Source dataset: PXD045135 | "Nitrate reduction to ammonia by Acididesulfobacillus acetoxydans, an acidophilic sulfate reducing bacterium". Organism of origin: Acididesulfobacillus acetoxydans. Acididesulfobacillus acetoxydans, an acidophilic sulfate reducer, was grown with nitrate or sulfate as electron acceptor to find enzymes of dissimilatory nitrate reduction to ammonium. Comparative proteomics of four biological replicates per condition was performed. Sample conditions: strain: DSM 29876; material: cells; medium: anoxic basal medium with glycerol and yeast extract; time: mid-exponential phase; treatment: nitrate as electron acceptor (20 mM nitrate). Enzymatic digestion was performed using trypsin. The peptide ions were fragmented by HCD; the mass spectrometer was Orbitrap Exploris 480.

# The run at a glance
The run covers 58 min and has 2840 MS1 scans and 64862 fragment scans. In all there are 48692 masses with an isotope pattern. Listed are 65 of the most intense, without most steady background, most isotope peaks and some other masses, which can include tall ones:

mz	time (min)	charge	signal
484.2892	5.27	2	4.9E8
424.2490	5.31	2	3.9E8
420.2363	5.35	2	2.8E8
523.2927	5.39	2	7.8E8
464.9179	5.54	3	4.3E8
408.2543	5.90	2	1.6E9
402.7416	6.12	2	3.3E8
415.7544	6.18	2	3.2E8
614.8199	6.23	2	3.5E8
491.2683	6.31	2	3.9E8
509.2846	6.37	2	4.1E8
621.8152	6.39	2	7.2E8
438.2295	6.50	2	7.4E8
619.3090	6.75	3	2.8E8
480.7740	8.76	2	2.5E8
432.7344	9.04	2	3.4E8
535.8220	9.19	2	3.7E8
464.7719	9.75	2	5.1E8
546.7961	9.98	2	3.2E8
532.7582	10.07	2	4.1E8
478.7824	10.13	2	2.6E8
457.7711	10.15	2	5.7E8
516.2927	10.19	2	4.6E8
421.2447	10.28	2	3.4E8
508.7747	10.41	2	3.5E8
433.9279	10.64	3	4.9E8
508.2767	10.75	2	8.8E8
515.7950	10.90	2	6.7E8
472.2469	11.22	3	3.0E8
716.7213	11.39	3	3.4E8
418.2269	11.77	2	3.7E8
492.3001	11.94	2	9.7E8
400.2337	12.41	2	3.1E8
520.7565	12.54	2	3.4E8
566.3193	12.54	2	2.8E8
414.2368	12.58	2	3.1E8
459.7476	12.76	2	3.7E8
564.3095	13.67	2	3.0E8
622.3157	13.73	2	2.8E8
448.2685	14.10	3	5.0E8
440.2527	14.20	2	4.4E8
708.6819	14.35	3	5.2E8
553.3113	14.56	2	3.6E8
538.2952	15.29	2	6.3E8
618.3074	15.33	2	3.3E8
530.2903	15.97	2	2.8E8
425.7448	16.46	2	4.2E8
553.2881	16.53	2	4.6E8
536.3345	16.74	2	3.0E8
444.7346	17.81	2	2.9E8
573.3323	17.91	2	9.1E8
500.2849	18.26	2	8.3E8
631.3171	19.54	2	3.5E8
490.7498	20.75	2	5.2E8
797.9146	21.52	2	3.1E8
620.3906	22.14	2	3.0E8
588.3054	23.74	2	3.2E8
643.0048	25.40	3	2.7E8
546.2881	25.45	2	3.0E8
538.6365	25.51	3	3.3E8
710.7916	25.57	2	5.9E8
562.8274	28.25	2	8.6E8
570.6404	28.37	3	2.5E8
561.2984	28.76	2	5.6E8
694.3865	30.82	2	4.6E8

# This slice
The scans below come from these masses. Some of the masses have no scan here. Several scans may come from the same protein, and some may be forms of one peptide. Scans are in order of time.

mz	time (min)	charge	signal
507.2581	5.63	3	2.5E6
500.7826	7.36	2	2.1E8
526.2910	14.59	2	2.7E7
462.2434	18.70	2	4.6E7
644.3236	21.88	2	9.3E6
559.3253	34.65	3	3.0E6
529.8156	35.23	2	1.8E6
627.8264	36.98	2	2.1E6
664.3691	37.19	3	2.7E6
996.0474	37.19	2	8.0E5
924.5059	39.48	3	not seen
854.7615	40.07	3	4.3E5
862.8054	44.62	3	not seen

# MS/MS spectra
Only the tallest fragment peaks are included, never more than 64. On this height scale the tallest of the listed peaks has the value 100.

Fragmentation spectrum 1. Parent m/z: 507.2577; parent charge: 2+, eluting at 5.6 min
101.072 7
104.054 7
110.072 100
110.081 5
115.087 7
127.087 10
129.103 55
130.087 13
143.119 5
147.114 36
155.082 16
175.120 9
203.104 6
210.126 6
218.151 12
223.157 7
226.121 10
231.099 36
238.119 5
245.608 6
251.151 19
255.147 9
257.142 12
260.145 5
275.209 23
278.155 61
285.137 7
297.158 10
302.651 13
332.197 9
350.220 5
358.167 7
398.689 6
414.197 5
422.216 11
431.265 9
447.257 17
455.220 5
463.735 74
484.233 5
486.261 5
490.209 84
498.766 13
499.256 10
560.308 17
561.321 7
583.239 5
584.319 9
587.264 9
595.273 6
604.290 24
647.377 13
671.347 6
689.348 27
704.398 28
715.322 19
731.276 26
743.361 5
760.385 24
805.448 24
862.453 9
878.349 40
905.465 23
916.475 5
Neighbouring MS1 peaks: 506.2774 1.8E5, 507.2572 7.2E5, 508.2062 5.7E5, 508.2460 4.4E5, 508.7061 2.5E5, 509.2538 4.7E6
Candidate: unassigned
A peptide near this m/z would explain some peaks: MRSDPQTGSLGDKK [z=3] - y(1) at 147.11 | y(2) at 275.21 | y(4) at 447.26 | b(4) at 490.21 | b(5) at 587.26 | y(6) at 647.38 | y(7) at 704.40 | b(6) at 715.32

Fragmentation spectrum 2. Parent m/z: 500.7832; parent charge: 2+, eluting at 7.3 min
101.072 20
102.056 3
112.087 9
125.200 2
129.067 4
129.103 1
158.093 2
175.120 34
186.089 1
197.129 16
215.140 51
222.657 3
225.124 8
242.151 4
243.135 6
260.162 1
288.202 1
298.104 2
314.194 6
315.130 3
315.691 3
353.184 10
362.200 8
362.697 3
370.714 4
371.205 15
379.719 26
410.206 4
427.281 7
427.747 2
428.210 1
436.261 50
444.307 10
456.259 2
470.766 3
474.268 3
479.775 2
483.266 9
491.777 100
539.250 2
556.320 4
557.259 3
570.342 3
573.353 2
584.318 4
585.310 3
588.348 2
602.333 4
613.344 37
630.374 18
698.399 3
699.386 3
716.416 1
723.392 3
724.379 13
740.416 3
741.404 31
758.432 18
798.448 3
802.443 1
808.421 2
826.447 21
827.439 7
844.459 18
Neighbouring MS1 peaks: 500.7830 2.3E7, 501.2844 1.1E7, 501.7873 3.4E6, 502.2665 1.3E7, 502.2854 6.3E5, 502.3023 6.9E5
Candidate: EIQGELRR (0.99)
Protein: Uroporphyrinogen decarboxylase (URO-D) (DEACI_2562, A0A8S0X5Z3)
Peaks accounted for: Imm-Q at 101.07 | a(1) at 102.06 | Imm-R-NH3 at 112.09 | y(1)-NH3 at 158.09 | y(1) at 175.12 | QG internal at 186.09 | a(2) at 215.14 | b(2)-H2O at 225.12 | IQ internal at 242.15 | b(2) at 243.14 | y(2)-NH3 at 314.19 | QGE internal at 315.13 | y(5)²⁺ at 315.69 | b(3)-H2O at 353.18 | y(6)-H2O²⁺ at 370.71 | y(6)-NH3²⁺ at 371.21 | y(6)²⁺ at 379.72 | b(4)-H2O at 410.21 | y(3)-NH3 at 427.28 | y(7)-NH3²⁺ at 427.75 | y(7)²⁺ at 436.26 | y(3) at 444.31 | GELR internal at 456.26 | prec-H2O²⁺ at 491.78 | b(5)-H2O at 539.25 | y(4)-NH3 at 556.32 | b(5) at 557.26 | y(4) at 573.35 | y(5)-NH3 at 613.34 | y(5) at 630.37 | y(6)-H2O at 740.42 | y(6)-NH3 at 741.40 | y(6) at 758.43 | a(7) at 798.45 | b(7) at 826.45

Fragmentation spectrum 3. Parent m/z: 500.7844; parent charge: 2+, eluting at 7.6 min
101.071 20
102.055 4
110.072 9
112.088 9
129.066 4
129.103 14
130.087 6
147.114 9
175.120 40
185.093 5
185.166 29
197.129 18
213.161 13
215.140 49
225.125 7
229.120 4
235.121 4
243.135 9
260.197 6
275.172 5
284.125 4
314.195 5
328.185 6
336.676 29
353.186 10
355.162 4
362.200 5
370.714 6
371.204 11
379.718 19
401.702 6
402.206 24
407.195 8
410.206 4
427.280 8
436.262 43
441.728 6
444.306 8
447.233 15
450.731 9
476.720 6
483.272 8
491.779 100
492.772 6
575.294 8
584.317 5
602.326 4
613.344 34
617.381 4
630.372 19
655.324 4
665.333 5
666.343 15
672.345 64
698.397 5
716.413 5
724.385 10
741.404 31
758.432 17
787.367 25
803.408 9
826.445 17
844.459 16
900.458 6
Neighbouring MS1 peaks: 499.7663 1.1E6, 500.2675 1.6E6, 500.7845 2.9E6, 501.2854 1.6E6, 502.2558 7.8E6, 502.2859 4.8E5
The same precursor as scan 2 and at about the same time. Shared peaks include that scan's b(2), b(7), y(1), y(3), y(5), y(6), y(6)²⁺ and y(7)²⁺.
Candidate: EIQGELRR (0.98)
Protein: Uroporphyrinogen decarboxylase (URO-D) (DEACI_2562, A0A8S0X5Z3)
Peaks accounted for: Imm-Q at 101.07 | a(1) at 102.06 | Imm-R-NH3 at 112.09 | y(1) at 175.12 | a(2) at 215.14 | b(2)-H2O at 225.13 | b(2) at 243.14 | y(2)-NH3 at 314.20 | b(3)-H2O at 353.19 | y(6)-H2O²⁺ at 370.71 | y(6)-NH3²⁺ at 371.20 | y(6)²⁺ at 379.72 | b(4)-H2O at 410.21 | y(3)-NH3 at 427.28 | y(7)²⁺ at 436.26 | y(3) at 444.31 | prec-H2O²⁺ at 491.78 | y(5)-NH3 at 613.34 | y(5) at 630.37 | y(6)-NH3 at 741.40 | y(6) at 758.43 | b(7) at 826.45
Likely also present: VLDPQSANR [z=2] - b(2) at 213.16 | b(3) at 328.19 | y(4) at 447.23 | y(5) at 575.29 | y(6) at 672.35 | y(7) at 787.37 | y(8) at 900.46

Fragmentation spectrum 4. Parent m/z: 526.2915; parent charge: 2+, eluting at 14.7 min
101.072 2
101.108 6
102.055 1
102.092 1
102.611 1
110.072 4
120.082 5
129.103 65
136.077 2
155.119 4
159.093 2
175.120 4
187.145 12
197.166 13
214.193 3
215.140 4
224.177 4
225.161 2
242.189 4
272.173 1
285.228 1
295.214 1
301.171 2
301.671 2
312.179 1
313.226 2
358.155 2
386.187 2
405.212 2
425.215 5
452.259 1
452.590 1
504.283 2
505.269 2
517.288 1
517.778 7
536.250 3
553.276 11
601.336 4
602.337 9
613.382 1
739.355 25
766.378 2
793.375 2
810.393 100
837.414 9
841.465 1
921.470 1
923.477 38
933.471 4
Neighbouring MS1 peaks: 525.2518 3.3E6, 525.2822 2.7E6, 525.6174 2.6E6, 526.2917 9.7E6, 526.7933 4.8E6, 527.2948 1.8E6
Candidate: KIAWQYSR (0.99)
Protein: Uroporphyrinogen decarboxylase (URO-D) (DEACI_2562, A0A8S0X5Z3)
Peaks accounted for: Imm-Q at 101.07 | a(1) at 101.11 | Imm-Y at 136.08 | Imm-W at 159.09 | y(1) at 175.12 | a(2) at 214.19 | b(2)-H2O at 224.18 | b(2)-NH3 at 225.16 | b(2) at 242.19 | a(3) at 285.23 | b(3)-H2O at 295.21 | b(3) at 313.23 | AWQ internal at 386.19 | y(3) at 425.22 | prec-H2O²⁺ at 517.29 | prec-NH3²⁺ at 517.78 | y(4)-NH3 at 536.25 | y(4) at 553.28 | y(5) at 739.36 | y(6) at 810.39 | y(7) at 923.48

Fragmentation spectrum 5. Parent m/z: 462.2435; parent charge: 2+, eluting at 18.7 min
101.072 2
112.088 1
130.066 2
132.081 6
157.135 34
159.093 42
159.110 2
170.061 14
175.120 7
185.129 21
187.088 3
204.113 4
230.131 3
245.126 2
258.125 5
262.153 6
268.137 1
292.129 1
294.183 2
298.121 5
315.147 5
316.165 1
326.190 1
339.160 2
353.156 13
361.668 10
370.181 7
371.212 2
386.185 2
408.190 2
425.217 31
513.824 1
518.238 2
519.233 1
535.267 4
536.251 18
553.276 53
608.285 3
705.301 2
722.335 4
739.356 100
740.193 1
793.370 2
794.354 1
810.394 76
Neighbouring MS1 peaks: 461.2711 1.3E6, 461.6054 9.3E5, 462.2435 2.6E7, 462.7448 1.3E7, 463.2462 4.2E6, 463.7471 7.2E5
Against scan 4, the neutral mass is about 128.10 Da lighter. The peaks in common include that scan's y(1), y(3), y(4), y(5) and y(6). Shifted by that mass: that scan's b(3) to 185.13 (b(2) here).
Candidate: IAWQYSR (0.99)
Protein: Uroporphyrinogen decarboxylase (URO-D) (DEACI_2562, A0A8S0X5Z3)
Peaks accounted for: Imm-Q at 101.07 | Imm-R-NH3 at 112.09 | a(2) at 157.14 | Imm-W at 159.09 | y(1) at 175.12 | b(2) at 185.13 | AW-CO internal at 230.13 | y(2)-NH3 at 245.13 | AW internal at 258.13 | y(2) at 262.15 | y(4)-H2O²⁺ at 268.14 | QY internal at 292.13 | WQ internal at 315.15 | y(5)-NH3²⁺ at 361.67 | y(5)²⁺ at 370.18 | b(3) at 371.21 | AWQ internal at 386.19 | y(3)-NH3 at 408.19 | y(3) at 425.22 | y(4)-H2O at 535.27 | y(4)-NH3 at 536.25 | y(4) at 553.28 | y(5)-NH3 at 722.34 | y(5) at 739.36 | y(6)-NH3 at 793.37 | y(6) at 810.39

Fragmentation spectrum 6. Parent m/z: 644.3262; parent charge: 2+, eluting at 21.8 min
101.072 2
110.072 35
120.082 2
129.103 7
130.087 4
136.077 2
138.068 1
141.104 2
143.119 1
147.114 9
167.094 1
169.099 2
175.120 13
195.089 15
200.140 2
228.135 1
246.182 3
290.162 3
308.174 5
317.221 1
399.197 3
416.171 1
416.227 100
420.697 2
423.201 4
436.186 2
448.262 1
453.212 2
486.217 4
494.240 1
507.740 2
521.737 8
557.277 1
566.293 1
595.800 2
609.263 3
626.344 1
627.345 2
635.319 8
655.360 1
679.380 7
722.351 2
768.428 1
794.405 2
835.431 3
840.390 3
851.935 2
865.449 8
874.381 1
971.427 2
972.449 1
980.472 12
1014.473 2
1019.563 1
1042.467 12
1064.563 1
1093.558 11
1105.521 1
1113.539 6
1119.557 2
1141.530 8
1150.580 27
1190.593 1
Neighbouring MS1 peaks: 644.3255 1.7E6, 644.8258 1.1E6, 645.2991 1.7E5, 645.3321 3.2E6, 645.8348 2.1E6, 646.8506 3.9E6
Candidate: HGIDADLIYDR (0.99)
Protein: Uroporphyrinogen decarboxylase (URO-D) (DEACI_2562, A0A8S0X5Z3)
Peaks accounted for: Imm-H at 110.07 | Imm-Y at 136.08 | a(2) at 167.09 | y(1) at 175.12 | b(2) at 195.09 | b(3)-H2O at 290.16 | b(3) at 308.17 | b(4) at 423.20 | y(3)-NH3 at 436.19 | y(3) at 453.21 | b(5) at 494.24 | y(4) at 566.29 | b(6) at 609.26 | prec-H2O²⁺ at 635.32 | y(5) at 679.38 | b(7) at 722.35 | y(6) at 794.41 | b(8) at 835.43 | y(7) at 865.45 | y(8) at 980.47 | y(9) at 1093.56 | y(10) at 1150.58

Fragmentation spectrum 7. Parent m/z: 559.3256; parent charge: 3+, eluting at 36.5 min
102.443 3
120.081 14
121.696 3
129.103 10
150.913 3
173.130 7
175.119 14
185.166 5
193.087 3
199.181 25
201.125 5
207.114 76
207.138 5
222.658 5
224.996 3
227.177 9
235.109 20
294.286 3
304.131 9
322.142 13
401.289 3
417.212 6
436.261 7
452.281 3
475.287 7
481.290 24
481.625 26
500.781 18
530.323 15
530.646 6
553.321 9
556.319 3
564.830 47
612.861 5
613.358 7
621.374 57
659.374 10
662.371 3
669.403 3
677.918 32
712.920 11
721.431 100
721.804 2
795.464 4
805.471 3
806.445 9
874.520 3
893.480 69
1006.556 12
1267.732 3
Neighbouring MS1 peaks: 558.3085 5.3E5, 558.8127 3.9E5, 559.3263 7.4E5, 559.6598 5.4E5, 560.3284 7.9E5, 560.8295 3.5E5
Candidate: SFSLLKEIQGELRR (0.99)
Protein: Uroporphyrinogen decarboxylase (URO-D) (DEACI_2562, A0A8S0X5Z3)
Peaks accounted for: Imm-F at 120.08 | SL-CO internal at 173.13 | y(1) at 175.12 | LL-CO internal at 199.18 | SL internal at 201.13 | a(2) at 207.11 | y(3)²⁺ at 222.66 | LL internal at 227.18 | b(2) at 235.11 | b(3)-H2O at 304.13 | b(3) at 322.14 | b(4)-H2O at 417.21 | y(7)²⁺ at 436.26 | y(11)³⁺ at 452.28 | y(12)³⁺ at 481.29 | y(12)³⁺ M+1 at 481.63 | y(8)²⁺ at 500.78 | prec-H2O³⁺ at 553.32 | y(4)-NH3 at 556.32 | y(9)²⁺ at 564.83 | y(10)-NH3²⁺ at 612.86 | y(10)-NH3²⁺ M+1 at 613.36 | y(10)²⁺ at 621.37 | b(6)-NH3 at 659.37 | y(11)-NH3²⁺ at 669.40 | y(11)²⁺ at 677.92 | y(12)-NH3²⁺ at 712.92 | y(12)²⁺ at 721.43

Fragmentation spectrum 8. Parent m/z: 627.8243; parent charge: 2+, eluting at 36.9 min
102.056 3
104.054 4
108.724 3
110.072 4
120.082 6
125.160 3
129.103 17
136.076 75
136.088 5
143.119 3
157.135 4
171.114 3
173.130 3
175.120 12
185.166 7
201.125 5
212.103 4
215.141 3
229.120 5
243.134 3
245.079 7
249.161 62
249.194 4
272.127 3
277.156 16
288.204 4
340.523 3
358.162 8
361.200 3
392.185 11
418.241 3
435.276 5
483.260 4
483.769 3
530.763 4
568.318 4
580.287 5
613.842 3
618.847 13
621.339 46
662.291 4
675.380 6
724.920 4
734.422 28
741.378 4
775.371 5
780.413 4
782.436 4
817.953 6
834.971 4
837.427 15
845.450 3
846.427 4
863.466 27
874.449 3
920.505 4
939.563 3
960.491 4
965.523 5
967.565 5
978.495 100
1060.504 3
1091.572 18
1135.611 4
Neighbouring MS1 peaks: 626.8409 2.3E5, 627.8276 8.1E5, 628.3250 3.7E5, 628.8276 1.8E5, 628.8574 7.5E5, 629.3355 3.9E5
Candidate: YLDELGEFLR (0.99)
Protein: Uroporphyrinogen decarboxylase (URO-D) (DEACI_2562, A0A8S0X5Z3)
Peaks accounted for: Imm-E at 102.06 | Imm-F at 120.08 | Imm-Y at 136.08 | LG-CO internal at 143.12 | LG internal at 171.11 | y(1) at 175.12 | LD-CO internal at 201.13 | EL-CO internal at 215.14 | LD internal at 229.12 | EL internal at 243.13 | DE internal at 245.08 | a(2) at 249.16 | b(2) at 277.16 | y(2) at 288.20 | LDE internal at 358.16 | b(3) at 392.19 | y(3) at 435.28 | y(5) at 621.34 | y(6) at 734.42 | y(7)-H2O at 845.45 | y(7) at 863.47 | y(8)-H2O at 960.49 | y(8) at 978.50 | y(9) at 1091.57
Likely also present: M[Oxidation]QEKEIVADVLTGLKGSLGNYAR [z=4] - y(5) at 580.29 | b(6) at 775.37 | y(8) at 837.43 | y(9) at 965.52 | b(9) at 1060.50

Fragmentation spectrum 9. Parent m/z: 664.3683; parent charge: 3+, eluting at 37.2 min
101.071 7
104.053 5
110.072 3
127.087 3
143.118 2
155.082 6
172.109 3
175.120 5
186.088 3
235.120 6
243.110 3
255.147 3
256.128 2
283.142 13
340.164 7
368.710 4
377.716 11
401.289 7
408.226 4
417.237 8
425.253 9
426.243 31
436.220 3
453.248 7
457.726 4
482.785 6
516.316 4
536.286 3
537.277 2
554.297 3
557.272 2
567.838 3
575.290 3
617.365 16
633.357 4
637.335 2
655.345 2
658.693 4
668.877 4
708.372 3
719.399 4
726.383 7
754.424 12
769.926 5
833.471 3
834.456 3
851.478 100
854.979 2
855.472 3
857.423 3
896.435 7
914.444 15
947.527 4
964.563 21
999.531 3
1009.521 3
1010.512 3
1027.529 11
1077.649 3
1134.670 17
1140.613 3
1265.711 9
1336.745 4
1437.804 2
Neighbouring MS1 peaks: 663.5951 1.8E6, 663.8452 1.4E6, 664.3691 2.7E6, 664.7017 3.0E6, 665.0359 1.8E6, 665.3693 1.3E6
Candidate: PGQGLTTAMGILPHTDLIR (0.99)
Protein: Uroporphyrinogen decarboxylase (URO-D) (DEACI_2562, A0A8S0X5Z3)
Peaks accounted for: Imm-Q at 101.07 | Imm-M at 104.05 | Imm-H at 110.07 | a(2) at 127.09 | b(2) at 155.08 | y(1) at 175.12 | GQ internal at 186.09 | PH internal at 235.12 | GQG internal at 243.11 | a(3) at 255.15 | b(3) at 283.14 | b(4) at 340.16 | y(6)-H2O²⁺ at 368.71 | y(6)²⁺ at 377.72 | y(3) at 401.29 | y(7)-H2O²⁺ at 417.24 | a(5) at 425.25 | y(7)²⁺ at 426.24 | b(5)-NH3 at 436.22 | b(5) at 453.25 | y(8)²⁺ at 482.79 | y(4) at 516.32 | b(6)-H2O at 536.29 | b(6) at 554.30 | y(10)²⁺ at 567.84 | y(5) at 617.37 | y(11)²⁺ at 633.36 | b(7)-H2O at 637.34 | b(7) at 655.35 | prec-NH3³⁺ at 658.69 | y(12)²⁺ at 668.88 | b(8)-H2O at 708.37 | y(13)²⁺ at 719.40 | b(8) at 726.38 | y(6) at 754.42 | y(14)²⁺ at 769.93 | y(7)-H2O at 833.47 | y(7)-NH3 at 834.46 | y(7) at 851.48 | y(16)²⁺ at 854.98 | b(9) at 857.42 | b(10)-H2O at 896.44 | b(10) at 914.44 | y(18)²⁺ at 947.53 | y(8) at 964.56 | a(11) at 999.53 | b(11)-H2O at 1009.52 | b(11)-NH3 at 1010.51 | b(11) at 1027.53 | y(9) at 1077.65 | y(10) at 1134.67 | b(12) at 1140.61 | y(11) at 1265.71 | y(12) at 1336.75 | y(13) at 1437.80

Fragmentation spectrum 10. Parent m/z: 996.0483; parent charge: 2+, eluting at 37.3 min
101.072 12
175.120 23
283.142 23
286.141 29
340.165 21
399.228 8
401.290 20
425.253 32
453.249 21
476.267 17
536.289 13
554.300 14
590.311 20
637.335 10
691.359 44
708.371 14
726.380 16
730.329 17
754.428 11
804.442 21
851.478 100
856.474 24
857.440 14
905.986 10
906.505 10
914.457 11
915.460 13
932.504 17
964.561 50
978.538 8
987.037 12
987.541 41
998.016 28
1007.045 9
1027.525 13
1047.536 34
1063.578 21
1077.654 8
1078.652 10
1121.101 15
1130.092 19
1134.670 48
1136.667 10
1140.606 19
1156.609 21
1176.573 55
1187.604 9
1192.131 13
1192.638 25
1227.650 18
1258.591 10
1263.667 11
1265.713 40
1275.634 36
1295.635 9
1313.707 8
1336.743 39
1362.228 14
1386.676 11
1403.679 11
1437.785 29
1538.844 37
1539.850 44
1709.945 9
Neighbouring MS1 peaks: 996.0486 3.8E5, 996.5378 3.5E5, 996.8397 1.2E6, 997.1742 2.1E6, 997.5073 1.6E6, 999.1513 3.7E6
The same neutral mass as scan 9, at another charge and at about the same time. Shared peaks include that scan's y(6), y(7), y(8), y(9), y(10), y(11), y(12) and y(13).
Candidate: PGQGLTTAMGILPHTDLIR (0.99)
Protein: Uroporphyrinogen decarboxylase (URO-D) (DEACI_2562, A0A8S0X5Z3)
Peaks accounted for: Imm-Q at 101.07 | y(1) at 175.12 | b(3) at 283.14 | b(4) at 340.17 | y(3) at 401.29 | a(5) at 425.25 | b(5) at 453.25 | b(6)-H2O at 536.29 | b(6) at 554.30 | b(7)-H2O at 637.34 | b(8)-H2O at 708.37 | b(8) at 726.38 | y(6) at 754.43 | y(7) at 851.48 | b(9) at 857.44 | b(10) at 914.46 | y(8) at 964.56 | prec-H2O²⁺ at 987.04 | prec-NH3²⁺ at 987.54 | b(11) at 1027.53 | y(9) at 1077.65 | y(9) M+1 at 1078.65 | y(10) at 1134.67 | b(12) at 1140.61 | y(11) at 1265.71 | y(12) at 1336.74 | y(13) at 1437.79 | y(14) at 1538.84 | y(14) M+1 at 1539.85

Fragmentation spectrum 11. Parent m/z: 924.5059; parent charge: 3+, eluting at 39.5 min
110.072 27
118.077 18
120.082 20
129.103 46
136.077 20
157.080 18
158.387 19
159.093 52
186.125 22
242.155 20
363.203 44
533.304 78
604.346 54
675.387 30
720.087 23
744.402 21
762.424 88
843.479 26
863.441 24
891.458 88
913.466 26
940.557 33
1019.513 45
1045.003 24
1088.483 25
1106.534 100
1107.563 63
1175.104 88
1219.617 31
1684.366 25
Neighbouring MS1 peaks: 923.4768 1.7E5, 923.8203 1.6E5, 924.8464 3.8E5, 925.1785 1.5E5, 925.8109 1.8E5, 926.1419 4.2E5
Candidate: GKIIAWGLTPTLTAELSQESAAGLTSR (0.90)
Protein: Uroporphyrinogen decarboxylase (URO-D) (DEACI_2562, A0A8S0X5Z3)
Peaks accounted for: Imm-W at 159.09 | b(2) at 186.13 | y(3) at 363.20 | y(5) at 533.30 | y(6) at 604.35 | y(7) at 675.39 | y(8)-H2O at 744.40 | y(8) at 762.42 | y(9) at 891.46 | b(9) at 940.56 | y(10) at 1019.51 | y(11) at 1106.53 | y(12) at 1219.62

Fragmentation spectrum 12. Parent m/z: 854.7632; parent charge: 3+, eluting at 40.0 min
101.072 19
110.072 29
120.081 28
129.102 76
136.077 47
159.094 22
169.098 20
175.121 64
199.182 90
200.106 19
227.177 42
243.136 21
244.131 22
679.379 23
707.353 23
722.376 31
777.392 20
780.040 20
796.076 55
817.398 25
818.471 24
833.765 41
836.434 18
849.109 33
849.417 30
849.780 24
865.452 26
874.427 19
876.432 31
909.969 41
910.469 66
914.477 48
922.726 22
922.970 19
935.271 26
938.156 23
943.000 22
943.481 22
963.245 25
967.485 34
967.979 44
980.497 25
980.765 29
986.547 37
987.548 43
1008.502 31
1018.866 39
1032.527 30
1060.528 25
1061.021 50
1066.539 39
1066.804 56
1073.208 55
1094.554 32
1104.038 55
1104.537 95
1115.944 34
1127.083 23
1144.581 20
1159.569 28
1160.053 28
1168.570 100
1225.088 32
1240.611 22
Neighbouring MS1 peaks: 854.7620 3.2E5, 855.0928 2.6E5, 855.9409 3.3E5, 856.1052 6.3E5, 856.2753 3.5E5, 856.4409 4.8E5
Against scan 6, the neutral mass is about 1274.63 Da heavier. The peaks in common include that scan's y(1), y(5) and y(7).
Candidate: LLESWDFLDRHGIDADLIYDR (0.99)
Protein: Uroporphyrinogen decarboxylase (URO-D) (DEACI_2562, A0A8S0X5Z3)
Peaks accounted for: Imm-H at 110.07 | Imm-F at 120.08 | Imm-Y at 136.08 | Imm-W at 159.09 | y(1) at 175.12 | a(2) at 199.18 | b(2) at 227.18 | y(5) at 679.38 | y(12)²⁺ at 722.38 | y(6)-NH3 at 777.39 | y(14)²⁺ at 836.43 | b(14)²⁺ at 849.42 | y(7) at 865.45 | b(15)-NH3²⁺ at 876.43 | y(15)²⁺ at 909.97 | y(15)²⁺ M+1 at 910.47 | y(16)²⁺ at 967.49 | y(16)²⁺ M+1 at 967.98 | y(17)²⁺ at 1060.53 | y(17)²⁺ M+1 at 1061.02 | y(18)²⁺ at 1104.04 | y(18)²⁺ M+1 at 1104.54 | y(19)-H2O²⁺ at 1159.57 | y(19)-NH3²⁺ at 1160.05 | y(19)²⁺ at 1168.57 | y(20)²⁺ at 1225.09

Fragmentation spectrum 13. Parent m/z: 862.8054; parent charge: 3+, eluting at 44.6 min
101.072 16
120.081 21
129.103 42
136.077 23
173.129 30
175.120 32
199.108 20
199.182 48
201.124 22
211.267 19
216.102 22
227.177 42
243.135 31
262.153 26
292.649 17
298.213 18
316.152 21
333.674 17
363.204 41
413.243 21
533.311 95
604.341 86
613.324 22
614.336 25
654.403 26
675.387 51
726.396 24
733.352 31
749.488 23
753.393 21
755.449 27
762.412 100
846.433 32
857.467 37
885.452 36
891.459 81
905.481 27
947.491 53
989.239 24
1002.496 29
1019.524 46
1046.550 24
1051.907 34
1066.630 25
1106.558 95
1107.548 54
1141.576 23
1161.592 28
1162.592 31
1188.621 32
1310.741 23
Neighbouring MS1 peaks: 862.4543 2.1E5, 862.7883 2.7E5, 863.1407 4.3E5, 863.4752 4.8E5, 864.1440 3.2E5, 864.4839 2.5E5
Compared with scan 11, this peptide measures about 185.10 Da lighter. Shared peaks include scan 11's y(3), y(5), y(6), y(7), y(8), y(9), y(10) and y(11). Shifted by that mass: scan 11's b(9) to 755.45 (b(7) here).
Candidate: IIAWGLTPTLTAELSQESAAGLTSR (0.99)
Protein: Uroporphyrinogen decarboxylase (URO-D) (DEACI_2562, A0A8S0X5Z3)
Peaks accounted for: Imm-Q at 101.07 | LS-CO internal at 173.13 | y(1) at 175.12 | TP internal at 199.11 | a(2) at 199.18 | LS internal at 201.12 | SQ internal at 216.10 | b(2) at 227.18 | y(2) at 262.15 | b(3) at 298.21 | y(3) at 363.20 | LTPT internal at 413.24 | y(5) at 533.31 | y(6) at 604.34 | PTLTAE internal at 613.32 | b(6) at 654.40 | y(7) at 675.39 | b(7) at 755.45 | y(8) at 762.41 | y(9) at 891.46 | y(10)-NH3 at 1002.50 | y(10) at 1019.52 | b(10) at 1066.63 | y(11) at 1106.56
Likely also present: EILDSRGNPTIEVDVTLEDGSLGR [z=3] - b(2) at 243.14 | y(7) at 733.35 | y(8) at 846.43 | b(8) at 885.45 | y(9) at 947.49 | y(10) at 1046.55 | y(11) at 1161.59

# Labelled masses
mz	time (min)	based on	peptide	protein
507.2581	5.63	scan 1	unknown	-
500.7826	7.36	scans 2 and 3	EIQGELRR	Uroporphyrinogen decarboxylase (URO-D) (A0A8S0X5Z3)
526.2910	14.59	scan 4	KIAWQYSR	Uroporphyrinogen decarboxylase (URO-D) (A0A8S0X5Z3)
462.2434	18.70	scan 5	IAWQYSR	Uroporphyrinogen decarboxylase (URO-D) (A0A8S0X5Z3)
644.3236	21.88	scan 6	HGIDADLIYDR	Uroporphyrinogen decarboxylase (URO-D) (A0A8S0X5Z3)
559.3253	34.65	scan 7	SFSLLKEIQGELRR	Uroporphyrinogen decarboxylase (URO-D) (A0A8S0X5Z3)
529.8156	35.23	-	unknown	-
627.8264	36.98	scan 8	YLDELGEFLR	Uroporphyrinogen decarboxylase (URO-D) (A0A8S0X5Z3)
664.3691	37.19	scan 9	PGQGLTTAMGILPHTDLIR	Uroporphyrinogen decarboxylase (URO-D) (A0A8S0X5Z3)
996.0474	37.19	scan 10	PGQGLTTAMGILPHTDLIR	Uroporphyrinogen decarboxylase (URO-D) (A0A8S0X5Z3)
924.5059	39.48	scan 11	GKIIAWGLTPTLTAELSQESAAGLTSR	Uroporphyrinogen decarboxylase (URO-D) (A0A8S0X5Z3)
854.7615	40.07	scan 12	LLESWDFLDRHGIDADLIYDR	Uroporphyrinogen decarboxylase (URO-D) (A0A8S0X5Z3)
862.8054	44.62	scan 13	IIAWGLTPTLTAELSQESAAGLTSR	Uroporphyrinogen decarboxylase (URO-D) (A0A8S0X5Z3)

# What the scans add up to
- Scans 2, 3, 4, 5, 6, 7, 8, 9, 10, 11, 12 and 13: 10 peptides of Uroporphyrinogen decarboxylase (URO-D) (DEACI_2562, A0A8S0X5Z3). These scans cover residues 6-24, 156-163, 245-254, 256-303 and 325-338 of its 347 residues.